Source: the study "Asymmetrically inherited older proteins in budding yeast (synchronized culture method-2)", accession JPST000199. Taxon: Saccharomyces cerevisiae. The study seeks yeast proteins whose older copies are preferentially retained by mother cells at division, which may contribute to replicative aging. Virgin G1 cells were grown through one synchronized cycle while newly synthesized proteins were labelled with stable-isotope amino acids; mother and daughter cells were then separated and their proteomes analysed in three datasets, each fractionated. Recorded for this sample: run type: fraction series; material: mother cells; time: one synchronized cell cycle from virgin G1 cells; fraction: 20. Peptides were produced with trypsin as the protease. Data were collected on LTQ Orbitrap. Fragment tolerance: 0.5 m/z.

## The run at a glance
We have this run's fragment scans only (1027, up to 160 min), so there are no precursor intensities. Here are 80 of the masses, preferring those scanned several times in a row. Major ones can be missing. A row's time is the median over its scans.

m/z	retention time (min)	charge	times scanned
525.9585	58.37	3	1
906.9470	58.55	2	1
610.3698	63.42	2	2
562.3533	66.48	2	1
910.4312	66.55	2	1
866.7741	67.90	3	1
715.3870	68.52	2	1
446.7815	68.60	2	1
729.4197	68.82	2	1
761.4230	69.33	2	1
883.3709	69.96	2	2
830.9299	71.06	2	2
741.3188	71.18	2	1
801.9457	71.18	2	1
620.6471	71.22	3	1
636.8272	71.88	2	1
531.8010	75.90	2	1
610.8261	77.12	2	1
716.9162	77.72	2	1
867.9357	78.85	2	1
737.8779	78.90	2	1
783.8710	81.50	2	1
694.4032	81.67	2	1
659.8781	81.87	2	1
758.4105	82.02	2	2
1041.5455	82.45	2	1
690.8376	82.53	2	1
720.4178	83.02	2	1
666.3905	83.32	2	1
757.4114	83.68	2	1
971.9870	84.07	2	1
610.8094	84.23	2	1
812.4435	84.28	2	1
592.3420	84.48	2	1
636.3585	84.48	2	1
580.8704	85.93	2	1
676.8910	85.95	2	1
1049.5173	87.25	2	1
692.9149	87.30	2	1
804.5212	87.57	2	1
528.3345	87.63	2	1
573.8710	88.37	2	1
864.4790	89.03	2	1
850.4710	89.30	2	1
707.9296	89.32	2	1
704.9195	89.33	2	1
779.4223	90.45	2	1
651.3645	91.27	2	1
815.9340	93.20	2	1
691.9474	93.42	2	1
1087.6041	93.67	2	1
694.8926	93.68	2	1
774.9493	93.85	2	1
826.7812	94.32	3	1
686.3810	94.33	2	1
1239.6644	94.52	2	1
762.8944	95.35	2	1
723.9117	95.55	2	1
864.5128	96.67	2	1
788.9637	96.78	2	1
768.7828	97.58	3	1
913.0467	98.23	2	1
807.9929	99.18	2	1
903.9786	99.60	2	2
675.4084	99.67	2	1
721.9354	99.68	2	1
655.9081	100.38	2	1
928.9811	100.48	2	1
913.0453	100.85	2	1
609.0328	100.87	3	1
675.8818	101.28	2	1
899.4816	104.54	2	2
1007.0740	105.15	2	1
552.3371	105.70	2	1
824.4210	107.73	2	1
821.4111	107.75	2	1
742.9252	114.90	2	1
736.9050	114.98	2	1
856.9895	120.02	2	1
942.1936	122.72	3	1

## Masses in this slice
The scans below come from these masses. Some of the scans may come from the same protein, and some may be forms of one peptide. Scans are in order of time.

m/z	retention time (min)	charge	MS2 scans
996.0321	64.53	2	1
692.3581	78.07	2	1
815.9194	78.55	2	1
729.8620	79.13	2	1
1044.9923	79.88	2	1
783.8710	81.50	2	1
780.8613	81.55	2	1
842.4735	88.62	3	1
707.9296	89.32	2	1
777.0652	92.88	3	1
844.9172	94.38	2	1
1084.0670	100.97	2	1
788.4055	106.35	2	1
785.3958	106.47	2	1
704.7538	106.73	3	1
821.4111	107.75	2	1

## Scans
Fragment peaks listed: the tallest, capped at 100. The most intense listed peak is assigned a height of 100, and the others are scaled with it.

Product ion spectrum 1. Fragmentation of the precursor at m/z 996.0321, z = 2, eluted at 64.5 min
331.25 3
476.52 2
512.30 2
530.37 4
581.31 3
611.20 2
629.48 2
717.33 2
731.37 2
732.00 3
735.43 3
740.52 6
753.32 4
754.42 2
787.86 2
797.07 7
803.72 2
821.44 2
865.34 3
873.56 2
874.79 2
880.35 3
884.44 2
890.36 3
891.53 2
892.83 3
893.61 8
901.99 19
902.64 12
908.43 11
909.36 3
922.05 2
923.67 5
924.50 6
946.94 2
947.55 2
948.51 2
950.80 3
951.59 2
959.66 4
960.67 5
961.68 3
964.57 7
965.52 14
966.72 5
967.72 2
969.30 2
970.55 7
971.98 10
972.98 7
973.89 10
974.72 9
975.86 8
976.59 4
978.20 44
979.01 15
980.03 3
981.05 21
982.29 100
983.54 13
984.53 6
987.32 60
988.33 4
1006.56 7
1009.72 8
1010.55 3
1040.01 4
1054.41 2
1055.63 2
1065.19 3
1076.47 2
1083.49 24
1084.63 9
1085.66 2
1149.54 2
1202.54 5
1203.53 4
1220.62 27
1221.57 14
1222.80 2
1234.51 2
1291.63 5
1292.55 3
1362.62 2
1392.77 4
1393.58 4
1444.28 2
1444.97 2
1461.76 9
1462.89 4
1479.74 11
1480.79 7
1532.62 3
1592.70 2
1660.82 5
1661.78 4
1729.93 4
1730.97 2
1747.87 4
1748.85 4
Possible identities:
- TSPIISTAHTPQQVAQSPK | 99%
Fragment ions: 331.25 [y3 +SPK]; 530.37 [y5 +AQ]; 982.29 [y9]; 1083.49 [y10 +T]; 1220.62 [y11 +H]; 1291.63 [y12 +A]; 1392.77 [y13 +T]; 1479.74 [y14 +S]; 797.07 [y15++ +I]; 901.99 [y17++ +PI]; 908.43 [b9]; 1234.51 [b12 +TPQ]; 1362.62 [b13 +Q]; 1461.76 [b14 +V]; 1660.82 [b16 +AQ]; 1747.87 [b17 +S]; 964.57 [y9-H2O]; 965.52 [y9-NH3]; 1202.54 [y11-H2O]; 581.31 [b6-H2O]; 753.32 [b8-H2O]; 890.36 [b9-H2O]; 1729.93 [b17-H2O]; 987.32 [prec-H2O++]; 891.53 [b9-H2O M+1]; 909.36 [b9 M+1]; 1084.63 [y10 M+1]; 1221.57 [y11 M+1]; 1292.55 [y12 M+1]; 1393.58 [y13 M+1]; 1462.89 [b14 M+1]; 1480.79 [y14 M+1]; 1661.78 [b16 M+1]; 1748.85 [b17 M+1]

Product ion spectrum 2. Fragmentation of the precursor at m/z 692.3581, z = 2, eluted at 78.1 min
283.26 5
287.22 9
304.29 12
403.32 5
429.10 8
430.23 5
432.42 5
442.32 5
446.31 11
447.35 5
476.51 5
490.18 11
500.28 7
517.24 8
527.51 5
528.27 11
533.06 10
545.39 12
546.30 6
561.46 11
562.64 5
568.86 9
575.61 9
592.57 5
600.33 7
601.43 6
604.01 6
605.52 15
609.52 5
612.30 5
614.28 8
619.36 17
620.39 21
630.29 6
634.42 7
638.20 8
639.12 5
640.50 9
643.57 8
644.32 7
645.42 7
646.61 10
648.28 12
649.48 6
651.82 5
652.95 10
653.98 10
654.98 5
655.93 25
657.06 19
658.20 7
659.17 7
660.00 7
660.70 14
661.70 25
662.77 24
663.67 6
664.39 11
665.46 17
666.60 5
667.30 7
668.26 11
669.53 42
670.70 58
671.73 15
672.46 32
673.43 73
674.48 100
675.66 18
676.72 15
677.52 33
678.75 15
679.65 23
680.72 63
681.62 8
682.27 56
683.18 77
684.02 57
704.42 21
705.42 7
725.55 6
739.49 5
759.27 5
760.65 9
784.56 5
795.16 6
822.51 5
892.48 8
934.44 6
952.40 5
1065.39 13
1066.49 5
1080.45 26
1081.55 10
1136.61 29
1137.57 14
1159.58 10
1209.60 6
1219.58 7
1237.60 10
Possible identities:
- FRPGMDFTLATK | 99%
Fragment ions: 432.42 [y4]; 680.72 [y6 +FT]; 1080.45 [y10]; 304.29 [b2 +FR]; 704.42 [b6]; 952.40 [b8 +FT]; 1065.39 [b9 +L]; 1136.61 [b10 +A]; 1237.60 [b11 +T]; 287.22 [b2-NH3]; 934.44 [b8-H2O]; 561.46 [a5]; 683.18 [prec-H2O++]; 681.62 [y6 M+1]; 705.42 [b6 M+1]; 1066.49 [b9 M+1]; 1081.55 [y10 M+1]; 1137.57 [b10 M+1]

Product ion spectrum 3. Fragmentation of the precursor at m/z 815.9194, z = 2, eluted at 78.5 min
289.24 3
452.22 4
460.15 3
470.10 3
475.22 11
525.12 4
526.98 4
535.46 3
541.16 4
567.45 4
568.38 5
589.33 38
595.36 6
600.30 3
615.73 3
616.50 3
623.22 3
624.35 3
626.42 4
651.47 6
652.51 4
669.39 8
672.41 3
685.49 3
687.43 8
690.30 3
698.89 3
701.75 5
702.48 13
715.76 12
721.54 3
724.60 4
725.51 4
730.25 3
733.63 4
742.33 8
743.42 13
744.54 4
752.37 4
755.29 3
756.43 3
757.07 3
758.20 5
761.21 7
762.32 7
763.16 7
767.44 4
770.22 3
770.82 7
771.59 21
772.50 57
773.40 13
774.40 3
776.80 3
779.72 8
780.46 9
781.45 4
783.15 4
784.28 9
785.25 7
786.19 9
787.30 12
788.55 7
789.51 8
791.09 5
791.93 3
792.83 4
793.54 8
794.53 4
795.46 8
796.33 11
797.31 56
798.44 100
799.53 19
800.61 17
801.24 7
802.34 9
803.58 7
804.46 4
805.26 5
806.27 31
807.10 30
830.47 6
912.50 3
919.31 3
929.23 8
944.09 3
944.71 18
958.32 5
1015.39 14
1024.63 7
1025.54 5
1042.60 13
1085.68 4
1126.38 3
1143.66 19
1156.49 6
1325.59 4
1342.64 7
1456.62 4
Possible identities:
- SISSLQANQINWNR | 99%
Fragment ions: 289.24 [y2 +NR]; 475.22 [y3 +W]; 589.33 [y4 +N]; 702.48 [y5 +I]; 830.47 [y6 +Q]; 944.71 [y7 +N]; 1015.39 [y8 +A]; 1143.66 [y9 +Q]; 715.76 [y12++ +SSL]; 772.50 [y13++ +I]; 616.50 [b6]; 687.43 [b7 +A]; 1042.60 [b10 +NQI]; 1156.49 [b11 +N]; 1342.64 [b12 +W]; 1456.62 [b13 +N]; 669.39 [b7-H2O]; 912.50 [b9-NH3]; 1024.63 [b10-H2O]

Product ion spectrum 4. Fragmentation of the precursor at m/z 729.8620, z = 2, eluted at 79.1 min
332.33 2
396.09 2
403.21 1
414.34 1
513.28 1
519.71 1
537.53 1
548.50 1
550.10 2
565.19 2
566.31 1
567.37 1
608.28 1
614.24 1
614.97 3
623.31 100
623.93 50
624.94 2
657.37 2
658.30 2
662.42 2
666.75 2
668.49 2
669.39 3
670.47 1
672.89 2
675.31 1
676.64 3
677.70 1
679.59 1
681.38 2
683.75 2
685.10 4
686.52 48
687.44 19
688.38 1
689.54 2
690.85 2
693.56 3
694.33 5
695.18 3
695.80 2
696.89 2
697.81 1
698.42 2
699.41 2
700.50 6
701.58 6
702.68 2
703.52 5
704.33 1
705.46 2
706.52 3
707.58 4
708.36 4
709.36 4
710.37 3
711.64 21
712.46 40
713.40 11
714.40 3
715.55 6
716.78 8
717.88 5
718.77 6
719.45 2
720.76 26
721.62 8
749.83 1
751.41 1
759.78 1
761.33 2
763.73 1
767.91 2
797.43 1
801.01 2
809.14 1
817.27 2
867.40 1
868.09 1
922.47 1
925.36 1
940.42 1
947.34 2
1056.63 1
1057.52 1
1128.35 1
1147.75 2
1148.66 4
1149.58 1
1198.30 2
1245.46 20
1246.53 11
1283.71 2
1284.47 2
Possible identities:
- NVPSNWVQMAANK | 99%
Fragment ions: 662.42 [y6]; 761.33 [y7 +V]; 1148.66 [y10 +SNW]; 1245.46 [y11 +P]; 623.31 [y11++]; 681.38 [b6-NH3]; 720.76 [prec-H2O++]; 1149.58 [y10 M+1]; 1246.53 [y11 M+1]

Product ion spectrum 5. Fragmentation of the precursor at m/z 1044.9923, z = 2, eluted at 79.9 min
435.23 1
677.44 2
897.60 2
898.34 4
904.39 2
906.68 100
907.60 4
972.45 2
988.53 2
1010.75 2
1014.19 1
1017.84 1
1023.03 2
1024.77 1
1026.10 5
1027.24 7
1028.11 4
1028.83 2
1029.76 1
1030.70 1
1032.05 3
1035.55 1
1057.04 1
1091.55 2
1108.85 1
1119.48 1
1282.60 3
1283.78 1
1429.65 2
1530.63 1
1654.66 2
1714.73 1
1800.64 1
Possible identities:
- NYPPSTFYSQNINQYPR | 99%
Fragment ions: 435.23 [y3 +YPR]; 904.39 [y7]; 1282.60 [y10 +YSQ]; 906.68 [y15++]; 1654.66 [b14]; 897.60 [y15-H2O++]; 1283.78 [y10 M+1]

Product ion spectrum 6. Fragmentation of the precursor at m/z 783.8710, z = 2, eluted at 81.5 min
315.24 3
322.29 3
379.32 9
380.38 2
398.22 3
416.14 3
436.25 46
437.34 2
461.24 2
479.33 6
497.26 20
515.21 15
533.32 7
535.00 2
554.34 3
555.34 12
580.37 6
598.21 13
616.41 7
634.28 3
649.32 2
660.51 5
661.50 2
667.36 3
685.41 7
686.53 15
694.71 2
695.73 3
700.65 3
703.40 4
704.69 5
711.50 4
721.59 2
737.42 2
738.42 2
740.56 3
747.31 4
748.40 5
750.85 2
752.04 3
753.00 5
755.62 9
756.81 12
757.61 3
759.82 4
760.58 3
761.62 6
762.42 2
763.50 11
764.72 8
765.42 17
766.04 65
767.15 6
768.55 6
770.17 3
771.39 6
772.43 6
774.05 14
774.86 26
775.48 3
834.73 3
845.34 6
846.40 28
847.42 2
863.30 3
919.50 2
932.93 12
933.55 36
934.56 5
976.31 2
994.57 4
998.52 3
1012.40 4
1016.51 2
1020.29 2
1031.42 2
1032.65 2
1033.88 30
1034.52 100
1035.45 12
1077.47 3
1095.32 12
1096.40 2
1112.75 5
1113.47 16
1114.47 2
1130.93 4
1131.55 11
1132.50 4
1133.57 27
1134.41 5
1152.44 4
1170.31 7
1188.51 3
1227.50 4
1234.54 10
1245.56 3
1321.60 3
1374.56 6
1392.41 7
Possible identities:
- TGSSTVTSC[Carbamidomethyl]MLGGFR[Label:13C(6)] | 99%
Fragment ions: 555.34 [y5]; 686.53 [y6 +M]; 846.40 [y7 +C[Carbamidomethyl]]; 933.55 [y8 +S]; 1034.52 [y9 +T]; 1133.57 [y10 +V]; 1234.54 [y11 +T]; 1321.60 [y12 +S]; 533.32 [b6]; 634.28 [b7 +T]; 1012.40 [b10 +SC[Carbamidomethyl]M]; 1016.51 [y9-H2O]; 315.24 [b4-H2O]; 416.14 [b5-H2O]; 515.21 [b6-H2O]; 616.41 [b7-H2O]; 703.40 [b8-H2O]; 863.30 [b9-H2O]; 774.86 [prec-H2O++]; 847.42 [y7 M+1]; 934.56 [y8 M+1]; 1035.45 [y9 M+1]; 1134.41 [y10 M+1]

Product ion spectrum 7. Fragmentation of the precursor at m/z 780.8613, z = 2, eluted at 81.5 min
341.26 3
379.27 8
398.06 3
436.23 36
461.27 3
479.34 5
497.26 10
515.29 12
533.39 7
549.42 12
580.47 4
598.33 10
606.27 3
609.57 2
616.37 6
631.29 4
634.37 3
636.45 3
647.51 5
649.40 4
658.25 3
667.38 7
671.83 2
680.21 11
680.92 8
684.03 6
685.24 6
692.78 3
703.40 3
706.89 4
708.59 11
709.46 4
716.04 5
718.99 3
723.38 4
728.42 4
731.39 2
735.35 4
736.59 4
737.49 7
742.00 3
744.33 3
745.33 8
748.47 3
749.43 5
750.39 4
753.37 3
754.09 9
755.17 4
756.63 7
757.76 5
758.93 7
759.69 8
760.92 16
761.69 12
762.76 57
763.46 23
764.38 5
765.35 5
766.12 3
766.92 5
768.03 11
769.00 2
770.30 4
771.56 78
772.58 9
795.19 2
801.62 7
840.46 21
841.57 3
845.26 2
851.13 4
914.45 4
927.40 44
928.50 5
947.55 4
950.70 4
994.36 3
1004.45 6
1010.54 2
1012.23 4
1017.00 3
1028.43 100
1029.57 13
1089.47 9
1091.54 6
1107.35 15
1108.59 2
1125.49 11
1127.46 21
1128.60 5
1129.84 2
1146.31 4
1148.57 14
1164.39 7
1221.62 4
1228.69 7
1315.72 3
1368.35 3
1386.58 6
Against scan 6, this peptide measures about 6.02 Da lighter. The peaks in common include that scan's b6 and b7. Shifted by that mass: that scan's y5 to 549.42, y6 to 680.21, y7 to 840.46, y8 to 927.40, y9 to 1028.43.
Possible identities:
- TGSSTVTSC[Carbamidomethyl]MLGGFR | 99%
Fragment ions: 379.27 [y3 +GFR]; 436.23 [y4 +G]; 549.42 [y5 +L]; 680.21 [y6 +M]; 840.46 [y7 +C[Carbamidomethyl]]; 927.40 [y8 +S]; 1028.43 [y9 +T]; 1127.46 [y10 +V]; 533.39 [b6]; 634.37 [b7 +T]; 1125.49 [b11]; 1386.58 [b14 +GGF]; 515.29 [b6-H2O]; 616.37 [b7-H2O]; 703.40 [b8-H2O]; 994.36 [b10-H2O]; 771.56 [prec-H2O++]; 841.57 [y7 M+1]; 928.50 [y8 M+1]; 1029.57 [y9 M+1]; 1128.60 [y10 M+1]

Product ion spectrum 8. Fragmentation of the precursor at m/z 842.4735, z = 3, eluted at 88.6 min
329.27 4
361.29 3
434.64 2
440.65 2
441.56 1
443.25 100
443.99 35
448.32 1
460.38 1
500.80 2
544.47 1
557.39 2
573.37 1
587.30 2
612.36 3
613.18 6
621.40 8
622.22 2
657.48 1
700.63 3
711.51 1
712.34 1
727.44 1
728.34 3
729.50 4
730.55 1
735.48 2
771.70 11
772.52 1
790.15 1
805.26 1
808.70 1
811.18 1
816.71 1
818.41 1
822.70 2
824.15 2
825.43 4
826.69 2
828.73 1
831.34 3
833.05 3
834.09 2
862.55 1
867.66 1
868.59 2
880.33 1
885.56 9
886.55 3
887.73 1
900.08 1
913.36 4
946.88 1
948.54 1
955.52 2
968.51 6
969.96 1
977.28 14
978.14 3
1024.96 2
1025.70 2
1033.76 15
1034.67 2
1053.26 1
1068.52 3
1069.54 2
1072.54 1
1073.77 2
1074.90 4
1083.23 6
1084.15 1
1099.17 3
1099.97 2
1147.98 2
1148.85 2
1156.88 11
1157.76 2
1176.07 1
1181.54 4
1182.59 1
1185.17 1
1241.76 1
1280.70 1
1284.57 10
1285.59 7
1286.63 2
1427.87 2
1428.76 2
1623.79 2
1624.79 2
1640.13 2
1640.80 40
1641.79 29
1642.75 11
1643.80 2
Possible identities:
- IPSNSLLRTILSAIYKDTYDIK via the M+1 peak | 30%
- other | 70%
Fragment ions: 771.70 [y13++]; 612.36 [b6]; 621.40 [y5-H2O]

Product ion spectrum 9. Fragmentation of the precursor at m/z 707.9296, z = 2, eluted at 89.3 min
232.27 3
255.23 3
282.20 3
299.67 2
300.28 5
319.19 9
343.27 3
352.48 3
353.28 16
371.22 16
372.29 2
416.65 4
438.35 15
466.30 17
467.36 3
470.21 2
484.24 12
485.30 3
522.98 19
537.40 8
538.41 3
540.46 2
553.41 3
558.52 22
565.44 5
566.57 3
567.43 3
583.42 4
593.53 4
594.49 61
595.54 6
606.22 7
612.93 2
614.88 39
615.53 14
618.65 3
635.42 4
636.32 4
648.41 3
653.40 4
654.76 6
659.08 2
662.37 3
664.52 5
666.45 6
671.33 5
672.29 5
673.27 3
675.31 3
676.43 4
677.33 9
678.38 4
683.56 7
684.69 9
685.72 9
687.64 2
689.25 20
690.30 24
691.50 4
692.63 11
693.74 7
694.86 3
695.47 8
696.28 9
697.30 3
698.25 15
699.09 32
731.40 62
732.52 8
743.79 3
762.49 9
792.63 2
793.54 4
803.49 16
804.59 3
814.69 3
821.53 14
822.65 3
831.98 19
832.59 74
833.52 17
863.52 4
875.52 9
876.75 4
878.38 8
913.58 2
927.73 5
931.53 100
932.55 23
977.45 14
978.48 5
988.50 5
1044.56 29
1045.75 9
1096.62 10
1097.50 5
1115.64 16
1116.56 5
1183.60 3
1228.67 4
Possible identities:
- SVIAIVTHGVLSGR[Label:13C(6)] | 99%
Fragment ions: 438.35 [y4]; 537.40 [y5 +V]; 594.49 [y6 +G]; 731.40 [y7 +H]; 832.59 [y8 +T]; 931.53 [y9 +V]; 1044.56 [y10 +I]; 522.98 [y10++]; 1115.64 [y11 +A]; 558.52 [y11++]; 1228.67 [y12 +I]; 614.88 [y12++]; 300.28 [b3 +SVI]; 371.22 [b4 +A]; 484.24 [b5 +I]; 583.42 [b6 +V]; 821.53 [b8 +TH]; 878.38 [b9 +G]; 977.45 [b10 +V]; 913.58 [y9-H2O]; 282.20 [b3-H2O]; 353.28 [b4-H2O]; 565.44 [b6-H2O]; 666.45 [b7-H2O]; 803.49 [b8-H2O]; 343.27 [a4]; 466.30 [b5-H2O or y9++]; 699.09 [prec-H2O++]; 372.29 [b4 M+1]; 485.30 [b5 M+1]; 538.41 [y5 M+1]; 595.54 [y6 M+1]; 732.52 [y7 M+1]; 804.59 [b8-H2O M+1]; 822.65 [b8 M+1]; 833.52 [y8 M+1]; 932.55 [y9 M+1]; 978.48 [b10 M+1]; 1045.75 [y10 M+1]; 1116.56 [y11 M+1]

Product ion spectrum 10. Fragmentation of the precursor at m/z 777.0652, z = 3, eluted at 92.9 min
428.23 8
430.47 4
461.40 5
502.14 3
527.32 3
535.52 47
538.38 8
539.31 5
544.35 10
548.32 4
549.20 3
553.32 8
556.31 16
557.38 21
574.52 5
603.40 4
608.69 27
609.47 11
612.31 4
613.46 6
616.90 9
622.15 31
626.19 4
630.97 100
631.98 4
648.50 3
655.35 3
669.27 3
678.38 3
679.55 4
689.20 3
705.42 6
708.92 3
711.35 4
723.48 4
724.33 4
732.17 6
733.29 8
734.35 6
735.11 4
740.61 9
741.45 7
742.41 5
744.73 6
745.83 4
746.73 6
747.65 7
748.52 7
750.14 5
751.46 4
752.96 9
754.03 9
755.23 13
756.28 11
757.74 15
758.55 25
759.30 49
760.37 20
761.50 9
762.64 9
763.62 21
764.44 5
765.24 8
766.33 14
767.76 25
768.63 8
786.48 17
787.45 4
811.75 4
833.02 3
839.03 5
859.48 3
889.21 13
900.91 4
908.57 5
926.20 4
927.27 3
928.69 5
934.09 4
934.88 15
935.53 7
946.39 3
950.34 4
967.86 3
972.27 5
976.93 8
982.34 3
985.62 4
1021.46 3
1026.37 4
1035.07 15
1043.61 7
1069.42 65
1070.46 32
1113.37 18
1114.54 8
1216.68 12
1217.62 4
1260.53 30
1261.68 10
Possible identities:
- SRPVITC[Carbamidomethyl]NGQFPWPDITVNK | 99%
Fragment ions: 786.48 [y7]; 1069.42 [y9 +PW]; 535.52 [y9++]; 1216.68 [y10 +F]; 608.69 [y10++]; 758.55 [y13++ +NGQ]; 889.21 [y15++ +TC[Carbamidomethyl]]; 553.32 [b5]; 1113.37 [b10]; 557.38 [b10++]; 1260.53 [b11 +F]; 630.97 [b11++]; 934.88 [b16++]; 556.31 [y5-H2O]; 622.15 [b11-H2O++ or b11-NH3++]; 787.45 [y7 M+1]; 1070.46 [y9 M+1]; 1114.54 [b10 M+1]; 1217.62 [y10 M+1]; 1261.68 [b11 M+1]

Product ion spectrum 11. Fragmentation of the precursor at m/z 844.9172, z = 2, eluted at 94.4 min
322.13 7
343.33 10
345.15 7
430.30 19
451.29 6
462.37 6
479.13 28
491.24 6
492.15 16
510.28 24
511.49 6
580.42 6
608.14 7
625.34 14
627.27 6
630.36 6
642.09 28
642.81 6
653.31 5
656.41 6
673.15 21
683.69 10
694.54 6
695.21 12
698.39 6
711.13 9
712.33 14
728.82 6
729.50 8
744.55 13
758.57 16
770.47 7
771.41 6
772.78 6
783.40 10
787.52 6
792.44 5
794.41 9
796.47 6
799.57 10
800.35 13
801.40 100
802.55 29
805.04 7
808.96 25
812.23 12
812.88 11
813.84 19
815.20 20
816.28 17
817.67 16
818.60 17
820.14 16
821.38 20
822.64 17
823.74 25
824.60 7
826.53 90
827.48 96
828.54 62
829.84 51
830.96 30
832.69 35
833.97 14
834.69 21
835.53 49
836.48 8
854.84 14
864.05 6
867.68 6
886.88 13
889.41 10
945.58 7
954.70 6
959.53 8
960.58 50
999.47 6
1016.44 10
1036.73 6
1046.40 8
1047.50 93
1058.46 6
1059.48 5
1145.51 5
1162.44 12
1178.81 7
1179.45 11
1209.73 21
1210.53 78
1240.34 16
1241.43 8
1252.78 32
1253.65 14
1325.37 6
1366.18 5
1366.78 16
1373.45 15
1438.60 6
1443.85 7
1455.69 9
Possible identities:
- SNNYYSPLAYYISK[Label:13C(6)] | 99%
Fragment ions: 960.58 [y8]; 1047.50 [y9 +S]; 1210.53 [y10 +Y]; 1373.45 [y11 +Y]; 744.55 [y12++ +N]; 801.40 [y13++ +N]; 479.13 [b4]; 642.09 [b5 +Y]; 826.53 [b7 +SP]; 625.34 [b5-NH3]; 711.13 [b6-H2O]; 712.33 [b6-NH3]; 1145.51 [a10]; 835.53 [prec-H2O++]

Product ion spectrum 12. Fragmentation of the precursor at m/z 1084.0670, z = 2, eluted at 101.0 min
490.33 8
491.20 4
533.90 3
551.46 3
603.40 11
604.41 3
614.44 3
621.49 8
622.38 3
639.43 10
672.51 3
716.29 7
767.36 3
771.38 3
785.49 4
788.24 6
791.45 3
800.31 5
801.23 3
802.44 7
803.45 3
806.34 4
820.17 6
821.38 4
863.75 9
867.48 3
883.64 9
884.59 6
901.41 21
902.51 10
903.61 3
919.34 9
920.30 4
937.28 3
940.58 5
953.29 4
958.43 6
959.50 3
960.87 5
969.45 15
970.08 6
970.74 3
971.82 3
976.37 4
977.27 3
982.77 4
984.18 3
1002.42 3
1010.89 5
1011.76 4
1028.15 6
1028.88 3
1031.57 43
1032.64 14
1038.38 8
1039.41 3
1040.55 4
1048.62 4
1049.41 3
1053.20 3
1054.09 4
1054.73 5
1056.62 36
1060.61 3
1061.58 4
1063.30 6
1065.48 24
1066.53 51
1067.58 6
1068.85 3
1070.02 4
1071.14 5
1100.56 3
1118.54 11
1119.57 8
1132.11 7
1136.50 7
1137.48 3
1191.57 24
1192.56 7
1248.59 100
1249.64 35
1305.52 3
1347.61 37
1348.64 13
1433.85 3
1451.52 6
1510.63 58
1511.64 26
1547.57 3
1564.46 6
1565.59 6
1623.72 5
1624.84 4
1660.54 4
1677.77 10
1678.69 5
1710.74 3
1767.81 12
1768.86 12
Possible identities:
- TQGIGSIYVGC[Carbamidomethyl]PAFIIGNTAK | 99%
Fragment ions: 490.33 [y5]; 603.40 [y6 +I]; 716.29 [y7 +I]; 1031.57 [y10 +PAF]; 1191.57 [y11 +C[Carbamidomethyl]]; 1248.59 [y12 +G]; 1347.61 [y13 +V]; 1510.63 [y14 +Y]; 1623.72 [y15 +I]; 1710.74 [y16 +S]; 1767.81 [y17 +G]; 969.45 [y19++ +GI]; 919.34 [b9]; 976.37 [b10 +G]; 1136.50 [b11 +C[Carbamidomethyl]]; 1677.77 [b16]; 802.44 [b8-H2O]; 901.41 [b9-H2O]; 958.43 [b10-H2O]; 1118.54 [b11-H2O]; 604.41 [y6 M+1]; 902.51 [b9-H2O M+1]; 920.30 [b9 M+1]; 977.27 [b10 M+1]; 1032.64 [y10 M+1]; 1119.57 [b11-H2O M+1]; 1137.48 [b11 M+1]; 1192.56 [y11 M+1]; 1249.64 [y12 M+1]; 1348.64 [y13 M+1]; 1511.64 [y14 M+1]; 1624.84 [y15 M+1]; 1678.69 [b16 M+1]; 1768.86 [y17 M+1]

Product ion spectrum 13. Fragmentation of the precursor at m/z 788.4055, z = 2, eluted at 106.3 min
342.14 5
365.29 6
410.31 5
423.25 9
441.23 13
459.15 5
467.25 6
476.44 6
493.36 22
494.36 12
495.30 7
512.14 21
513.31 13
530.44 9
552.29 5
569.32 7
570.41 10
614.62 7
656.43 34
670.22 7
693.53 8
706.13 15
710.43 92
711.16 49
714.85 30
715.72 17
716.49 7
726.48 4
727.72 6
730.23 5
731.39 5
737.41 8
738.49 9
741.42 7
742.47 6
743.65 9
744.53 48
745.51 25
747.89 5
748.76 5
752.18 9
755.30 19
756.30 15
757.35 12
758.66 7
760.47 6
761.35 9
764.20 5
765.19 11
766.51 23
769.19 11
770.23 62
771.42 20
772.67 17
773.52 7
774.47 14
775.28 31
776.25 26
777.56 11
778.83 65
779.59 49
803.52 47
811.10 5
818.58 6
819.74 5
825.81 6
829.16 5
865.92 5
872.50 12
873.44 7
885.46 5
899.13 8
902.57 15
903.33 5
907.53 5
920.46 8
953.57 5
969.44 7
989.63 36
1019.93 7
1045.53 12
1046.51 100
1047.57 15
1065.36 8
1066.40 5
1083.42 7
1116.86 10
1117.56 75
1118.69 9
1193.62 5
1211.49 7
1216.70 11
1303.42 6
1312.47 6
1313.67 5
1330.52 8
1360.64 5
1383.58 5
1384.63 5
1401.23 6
Possible identities:
- NTGSVAGWFYQLAR[Label:13C(6)] | 99%
Fragment ions: 365.29 [y3 +LAR[Label:13C(6)]]; 493.36 [y4 +Q]; 656.43 [y5 +Y]; 803.52 [y6 +F]; 989.63 [y7 +W]; 1046.51 [y8 +G]; 1117.56 [y9 +A]; 1216.70 [y10 +V]; 459.15 [b5]; 530.44 [b6 +A]; 920.46 [b9 +GWF]; 1083.42 [b10 +Y]; 1211.49 [b11 +Q]; 342.14 [b4-H2O]; 441.23 [b5-H2O]; 569.32 [b7-H2O]; 755.30 [b8-H2O]; 1193.62 [b11-H2O]; 1047.57 [y8 M+1]; 1118.69 [y9 M+1]

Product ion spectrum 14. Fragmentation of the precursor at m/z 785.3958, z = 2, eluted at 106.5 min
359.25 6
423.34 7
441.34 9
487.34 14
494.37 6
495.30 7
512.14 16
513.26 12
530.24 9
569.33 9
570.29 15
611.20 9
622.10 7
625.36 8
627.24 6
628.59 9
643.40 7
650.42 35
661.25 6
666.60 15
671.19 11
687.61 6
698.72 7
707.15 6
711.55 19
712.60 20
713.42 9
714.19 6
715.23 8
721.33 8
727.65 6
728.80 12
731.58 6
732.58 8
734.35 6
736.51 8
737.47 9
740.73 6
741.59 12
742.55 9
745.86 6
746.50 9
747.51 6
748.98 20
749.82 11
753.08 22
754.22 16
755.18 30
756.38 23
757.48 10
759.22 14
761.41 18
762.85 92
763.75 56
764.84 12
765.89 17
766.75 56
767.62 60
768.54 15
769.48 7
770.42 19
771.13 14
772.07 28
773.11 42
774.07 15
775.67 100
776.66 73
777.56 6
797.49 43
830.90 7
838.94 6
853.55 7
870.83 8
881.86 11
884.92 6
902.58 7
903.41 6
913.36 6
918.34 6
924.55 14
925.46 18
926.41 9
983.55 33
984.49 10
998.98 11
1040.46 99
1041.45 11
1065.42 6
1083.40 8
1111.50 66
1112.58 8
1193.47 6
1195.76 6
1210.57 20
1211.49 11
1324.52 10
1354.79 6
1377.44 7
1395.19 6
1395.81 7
Compared with scan 13, this peptide measures about 6.02 Da lighter. Shared peaks include that scan's b6 and b10. Shifted by that mass: scan 13's y3 to 359.25, y4 to 487.34, y5 to 650.42, y6 to 797.49, y7 to 983.55.
Possible identities:
- NTGSVAGWFYQLAR | 99%
Fragment ions: 359.25 [y3 +LAR]; 487.34 [y4 +Q]; 650.42 [y5 +Y]; 797.49 [y6 +F]; 983.55 [y7 +W]; 1040.46 [y8 +G]; 1111.50 [y9 +A]; 1210.57 [y10 +V]; 1354.79 [y12 +GS]; 530.24 [b6]; 773.11 [b8 +GW]; 1083.40 [b10 +FY]; 1324.52 [b12 +QL]; 1395.81 [b13 +A]; 512.14 [b6-H2O]; 569.33 [b7-H2O]; 570.29 [b7-NH3]; 755.18 [b8-H2O]; 1065.42 [b10-H2O]; 774.07 [b8 M+1]; 984.49 [y7 M+1]; 1041.45 [y8 M+1]; 1112.58 [y9 M+1]

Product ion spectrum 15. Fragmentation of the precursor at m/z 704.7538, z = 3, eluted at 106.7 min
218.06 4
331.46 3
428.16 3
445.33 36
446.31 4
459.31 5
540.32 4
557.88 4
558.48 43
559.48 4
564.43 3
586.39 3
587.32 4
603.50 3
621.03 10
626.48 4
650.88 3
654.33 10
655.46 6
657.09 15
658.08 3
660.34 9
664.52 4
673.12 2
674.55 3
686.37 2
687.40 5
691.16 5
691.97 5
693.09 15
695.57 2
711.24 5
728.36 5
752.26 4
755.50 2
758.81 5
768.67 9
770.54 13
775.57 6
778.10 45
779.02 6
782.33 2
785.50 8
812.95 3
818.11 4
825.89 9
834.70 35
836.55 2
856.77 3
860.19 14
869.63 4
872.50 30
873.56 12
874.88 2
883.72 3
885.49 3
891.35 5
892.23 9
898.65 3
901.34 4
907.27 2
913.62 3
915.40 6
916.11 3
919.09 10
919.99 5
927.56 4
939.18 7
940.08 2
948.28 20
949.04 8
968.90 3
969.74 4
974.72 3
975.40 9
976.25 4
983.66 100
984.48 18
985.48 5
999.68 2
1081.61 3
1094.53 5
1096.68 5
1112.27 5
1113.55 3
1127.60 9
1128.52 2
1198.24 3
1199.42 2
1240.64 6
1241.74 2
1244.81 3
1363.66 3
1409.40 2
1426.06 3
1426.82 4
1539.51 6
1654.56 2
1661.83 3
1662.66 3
Possible identities:
- ATLLVQIPSGIFSILIPMAK | 60%
- VDPFVVKTPLKTSLITTPR | 10%
- ATLLVQIPSGFISILIPMAK | 5%
- other | 25%
Fragment ions for the first candidate: 218.06 [y2 +AK]; 785.50 [y7]; 872.50 [y8 +S]; 687.40 [y13++]; 626.48 [b6]; 836.55 [b8 +IP]; 1240.64 [b12]; 621.03 [b12++]; 664.52 [b13++ +S]; 948.28 [b18++]; 983.66 [b19++ +A]; 654.33 [y6-H2O]; 768.67 [b15-H2O++]; 873.56 [y8 M+1]; 1241.74 [b12 M+1]

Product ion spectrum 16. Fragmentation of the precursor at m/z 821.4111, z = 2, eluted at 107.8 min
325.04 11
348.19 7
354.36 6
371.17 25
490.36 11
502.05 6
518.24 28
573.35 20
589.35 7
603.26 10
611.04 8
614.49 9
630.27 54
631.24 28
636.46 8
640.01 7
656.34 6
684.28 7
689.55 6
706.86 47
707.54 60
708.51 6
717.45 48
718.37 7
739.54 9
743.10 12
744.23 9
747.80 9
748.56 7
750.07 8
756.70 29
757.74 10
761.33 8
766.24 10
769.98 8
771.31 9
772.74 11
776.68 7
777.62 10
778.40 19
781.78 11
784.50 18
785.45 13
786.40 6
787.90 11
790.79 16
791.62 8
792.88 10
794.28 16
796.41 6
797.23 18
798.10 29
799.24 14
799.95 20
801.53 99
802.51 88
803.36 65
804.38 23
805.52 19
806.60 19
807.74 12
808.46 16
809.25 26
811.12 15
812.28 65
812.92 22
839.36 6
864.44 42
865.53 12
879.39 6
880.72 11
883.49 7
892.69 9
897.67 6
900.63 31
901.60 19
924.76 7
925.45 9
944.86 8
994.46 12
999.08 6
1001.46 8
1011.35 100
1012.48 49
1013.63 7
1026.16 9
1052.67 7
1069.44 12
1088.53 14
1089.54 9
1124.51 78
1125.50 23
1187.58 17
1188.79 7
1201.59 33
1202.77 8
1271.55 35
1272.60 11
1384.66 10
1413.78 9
Possible identities:
- C[Carbamidomethyl]PLFIFFSGPQGSGK | 99%
Fragment ions: 348.19 [y4]; 573.35 [y6 +PQ]; 630.27 [y7 +G]; 717.45 [y8 +S]; 864.44 [y9 +F]; 1011.35 [y10 +F]; 1124.51 [y11 +I]; 1271.55 [y12 +F]; 636.46 [y12++]; 1384.66 [y13 +L]; 371.17 [b3 +C[Carbamidomethyl]PL]; 518.24 [b4 +F]; 778.40 [b6 +IF]; 925.45 [b7 +F]; 1069.44 [b9 +SG]; 490.36 [a4]; 603.26 [a5]; 994.46 [b8-H2O or y10-NH3]; 812.28 [prec-H2O++]; 718.37 [y8 M+1]; 865.53 [y9 M+1]; 1125.50 [y11 M+1]; 1272.60 [y12 M+1]

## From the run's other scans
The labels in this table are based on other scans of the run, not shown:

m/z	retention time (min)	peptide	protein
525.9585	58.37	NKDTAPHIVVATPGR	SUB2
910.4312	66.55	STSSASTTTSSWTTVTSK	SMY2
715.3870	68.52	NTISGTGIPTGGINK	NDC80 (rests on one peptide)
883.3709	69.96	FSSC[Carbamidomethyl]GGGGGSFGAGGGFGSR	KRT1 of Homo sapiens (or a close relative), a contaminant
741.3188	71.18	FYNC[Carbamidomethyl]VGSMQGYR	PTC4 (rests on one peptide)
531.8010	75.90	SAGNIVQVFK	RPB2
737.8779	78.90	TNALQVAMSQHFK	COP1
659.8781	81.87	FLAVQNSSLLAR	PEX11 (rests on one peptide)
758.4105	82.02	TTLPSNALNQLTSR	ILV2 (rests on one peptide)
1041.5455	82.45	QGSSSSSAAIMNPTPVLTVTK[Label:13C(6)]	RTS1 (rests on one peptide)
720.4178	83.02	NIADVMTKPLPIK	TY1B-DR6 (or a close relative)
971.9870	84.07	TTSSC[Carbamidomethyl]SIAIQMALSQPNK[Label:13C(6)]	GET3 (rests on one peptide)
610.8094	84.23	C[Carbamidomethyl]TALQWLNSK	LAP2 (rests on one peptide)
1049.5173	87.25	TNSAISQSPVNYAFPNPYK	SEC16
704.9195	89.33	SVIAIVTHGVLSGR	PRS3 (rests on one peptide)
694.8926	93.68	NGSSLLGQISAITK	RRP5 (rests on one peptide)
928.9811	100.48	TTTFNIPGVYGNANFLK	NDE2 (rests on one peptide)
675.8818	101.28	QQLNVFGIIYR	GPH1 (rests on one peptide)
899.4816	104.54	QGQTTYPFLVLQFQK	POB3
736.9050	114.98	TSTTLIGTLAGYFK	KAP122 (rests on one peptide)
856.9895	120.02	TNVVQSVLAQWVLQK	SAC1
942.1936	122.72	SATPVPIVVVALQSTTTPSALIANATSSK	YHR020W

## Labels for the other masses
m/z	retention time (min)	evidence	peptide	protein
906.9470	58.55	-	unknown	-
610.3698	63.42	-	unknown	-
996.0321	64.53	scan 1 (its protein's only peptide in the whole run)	TSPIISTAHTPQQVAQSPK	STE20 (rests on one peptide)
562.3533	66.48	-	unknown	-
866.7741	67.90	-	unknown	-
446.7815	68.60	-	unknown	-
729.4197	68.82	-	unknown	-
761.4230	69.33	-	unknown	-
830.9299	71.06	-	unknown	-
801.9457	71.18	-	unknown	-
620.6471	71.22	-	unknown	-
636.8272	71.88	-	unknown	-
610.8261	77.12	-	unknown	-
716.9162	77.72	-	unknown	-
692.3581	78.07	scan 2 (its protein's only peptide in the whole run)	FRPGMDFTLATK	TPA1 (rests on one peptide)
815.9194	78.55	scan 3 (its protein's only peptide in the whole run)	SISSLQANQINWNR	CDC39 (rests on one peptide)
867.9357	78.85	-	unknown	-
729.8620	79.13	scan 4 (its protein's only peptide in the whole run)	NVPSNWVQMAANK	MSH6 (rests on one peptide)
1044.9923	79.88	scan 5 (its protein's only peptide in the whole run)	NYPPSTFYSQNINQYPR	STE12 (rests on one peptide)
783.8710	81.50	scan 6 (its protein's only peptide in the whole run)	TGSSTVTSC[Carbamidomethyl]MLGGFR[Label:13C(6)]	FOL2 (rests on one peptide)
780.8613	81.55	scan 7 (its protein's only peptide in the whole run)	TGSSTVTSC[Carbamidomethyl]MLGGFR	FOL2 (rests on one peptide)
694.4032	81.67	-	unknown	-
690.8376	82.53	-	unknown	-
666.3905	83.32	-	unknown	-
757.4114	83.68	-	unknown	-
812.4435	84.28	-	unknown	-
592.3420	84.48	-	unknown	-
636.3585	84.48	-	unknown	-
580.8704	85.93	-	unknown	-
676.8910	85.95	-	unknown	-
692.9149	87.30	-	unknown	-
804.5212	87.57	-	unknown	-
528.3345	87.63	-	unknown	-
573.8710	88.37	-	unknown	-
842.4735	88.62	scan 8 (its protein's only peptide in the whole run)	IPSNSLLRTILSAIYKDTYDIK via the M+1 peak (only a guess)	CDC39, if the peptide is right (rests on one peptide)
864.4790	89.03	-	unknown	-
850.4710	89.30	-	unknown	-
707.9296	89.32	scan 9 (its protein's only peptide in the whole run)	SVIAIVTHGVLSGR[Label:13C(6)]	PRS3 (rests on one peptide)
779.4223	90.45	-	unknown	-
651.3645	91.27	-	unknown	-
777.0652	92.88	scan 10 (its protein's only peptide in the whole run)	SRPVITC[Carbamidomethyl]NGQFPWPDITVNK	FET3 (rests on one peptide)
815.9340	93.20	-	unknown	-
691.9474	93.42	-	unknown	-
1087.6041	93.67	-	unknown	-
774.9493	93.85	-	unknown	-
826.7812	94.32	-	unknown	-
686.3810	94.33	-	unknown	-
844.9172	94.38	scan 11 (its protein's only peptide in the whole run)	SNNYYSPLAYYISK[Label:13C(6)]	ADP1 (rests on one peptide)
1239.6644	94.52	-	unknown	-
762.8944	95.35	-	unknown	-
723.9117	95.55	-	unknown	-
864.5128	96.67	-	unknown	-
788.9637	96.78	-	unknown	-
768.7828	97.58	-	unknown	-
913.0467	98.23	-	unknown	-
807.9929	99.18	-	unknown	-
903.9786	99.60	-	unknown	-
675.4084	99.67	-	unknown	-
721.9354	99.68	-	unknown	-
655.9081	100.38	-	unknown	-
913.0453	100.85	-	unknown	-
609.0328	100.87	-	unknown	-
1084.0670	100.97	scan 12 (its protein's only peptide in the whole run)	TQGIGSIYVGC[Carbamidomethyl]PAFIIGNTAK	CTP1 (rests on one peptide)
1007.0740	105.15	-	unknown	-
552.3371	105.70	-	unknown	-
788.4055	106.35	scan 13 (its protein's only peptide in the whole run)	NTGSVAGWFYQLAR[Label:13C(6)]	PHO86 (rests on one peptide)
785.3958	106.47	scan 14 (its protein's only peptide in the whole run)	NTGSVAGWFYQLAR	PHO86 (rests on one peptide)
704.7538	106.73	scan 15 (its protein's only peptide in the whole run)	ATLLVQIPSGIFSILIPMAK (uncertain)	YJR124C, if the peptide is right (rests on one peptide)
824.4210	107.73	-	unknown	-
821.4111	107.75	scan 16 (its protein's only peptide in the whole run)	C[Carbamidomethyl]PLFIFFSGPQGSGK	TDA10 (rests on one peptide)
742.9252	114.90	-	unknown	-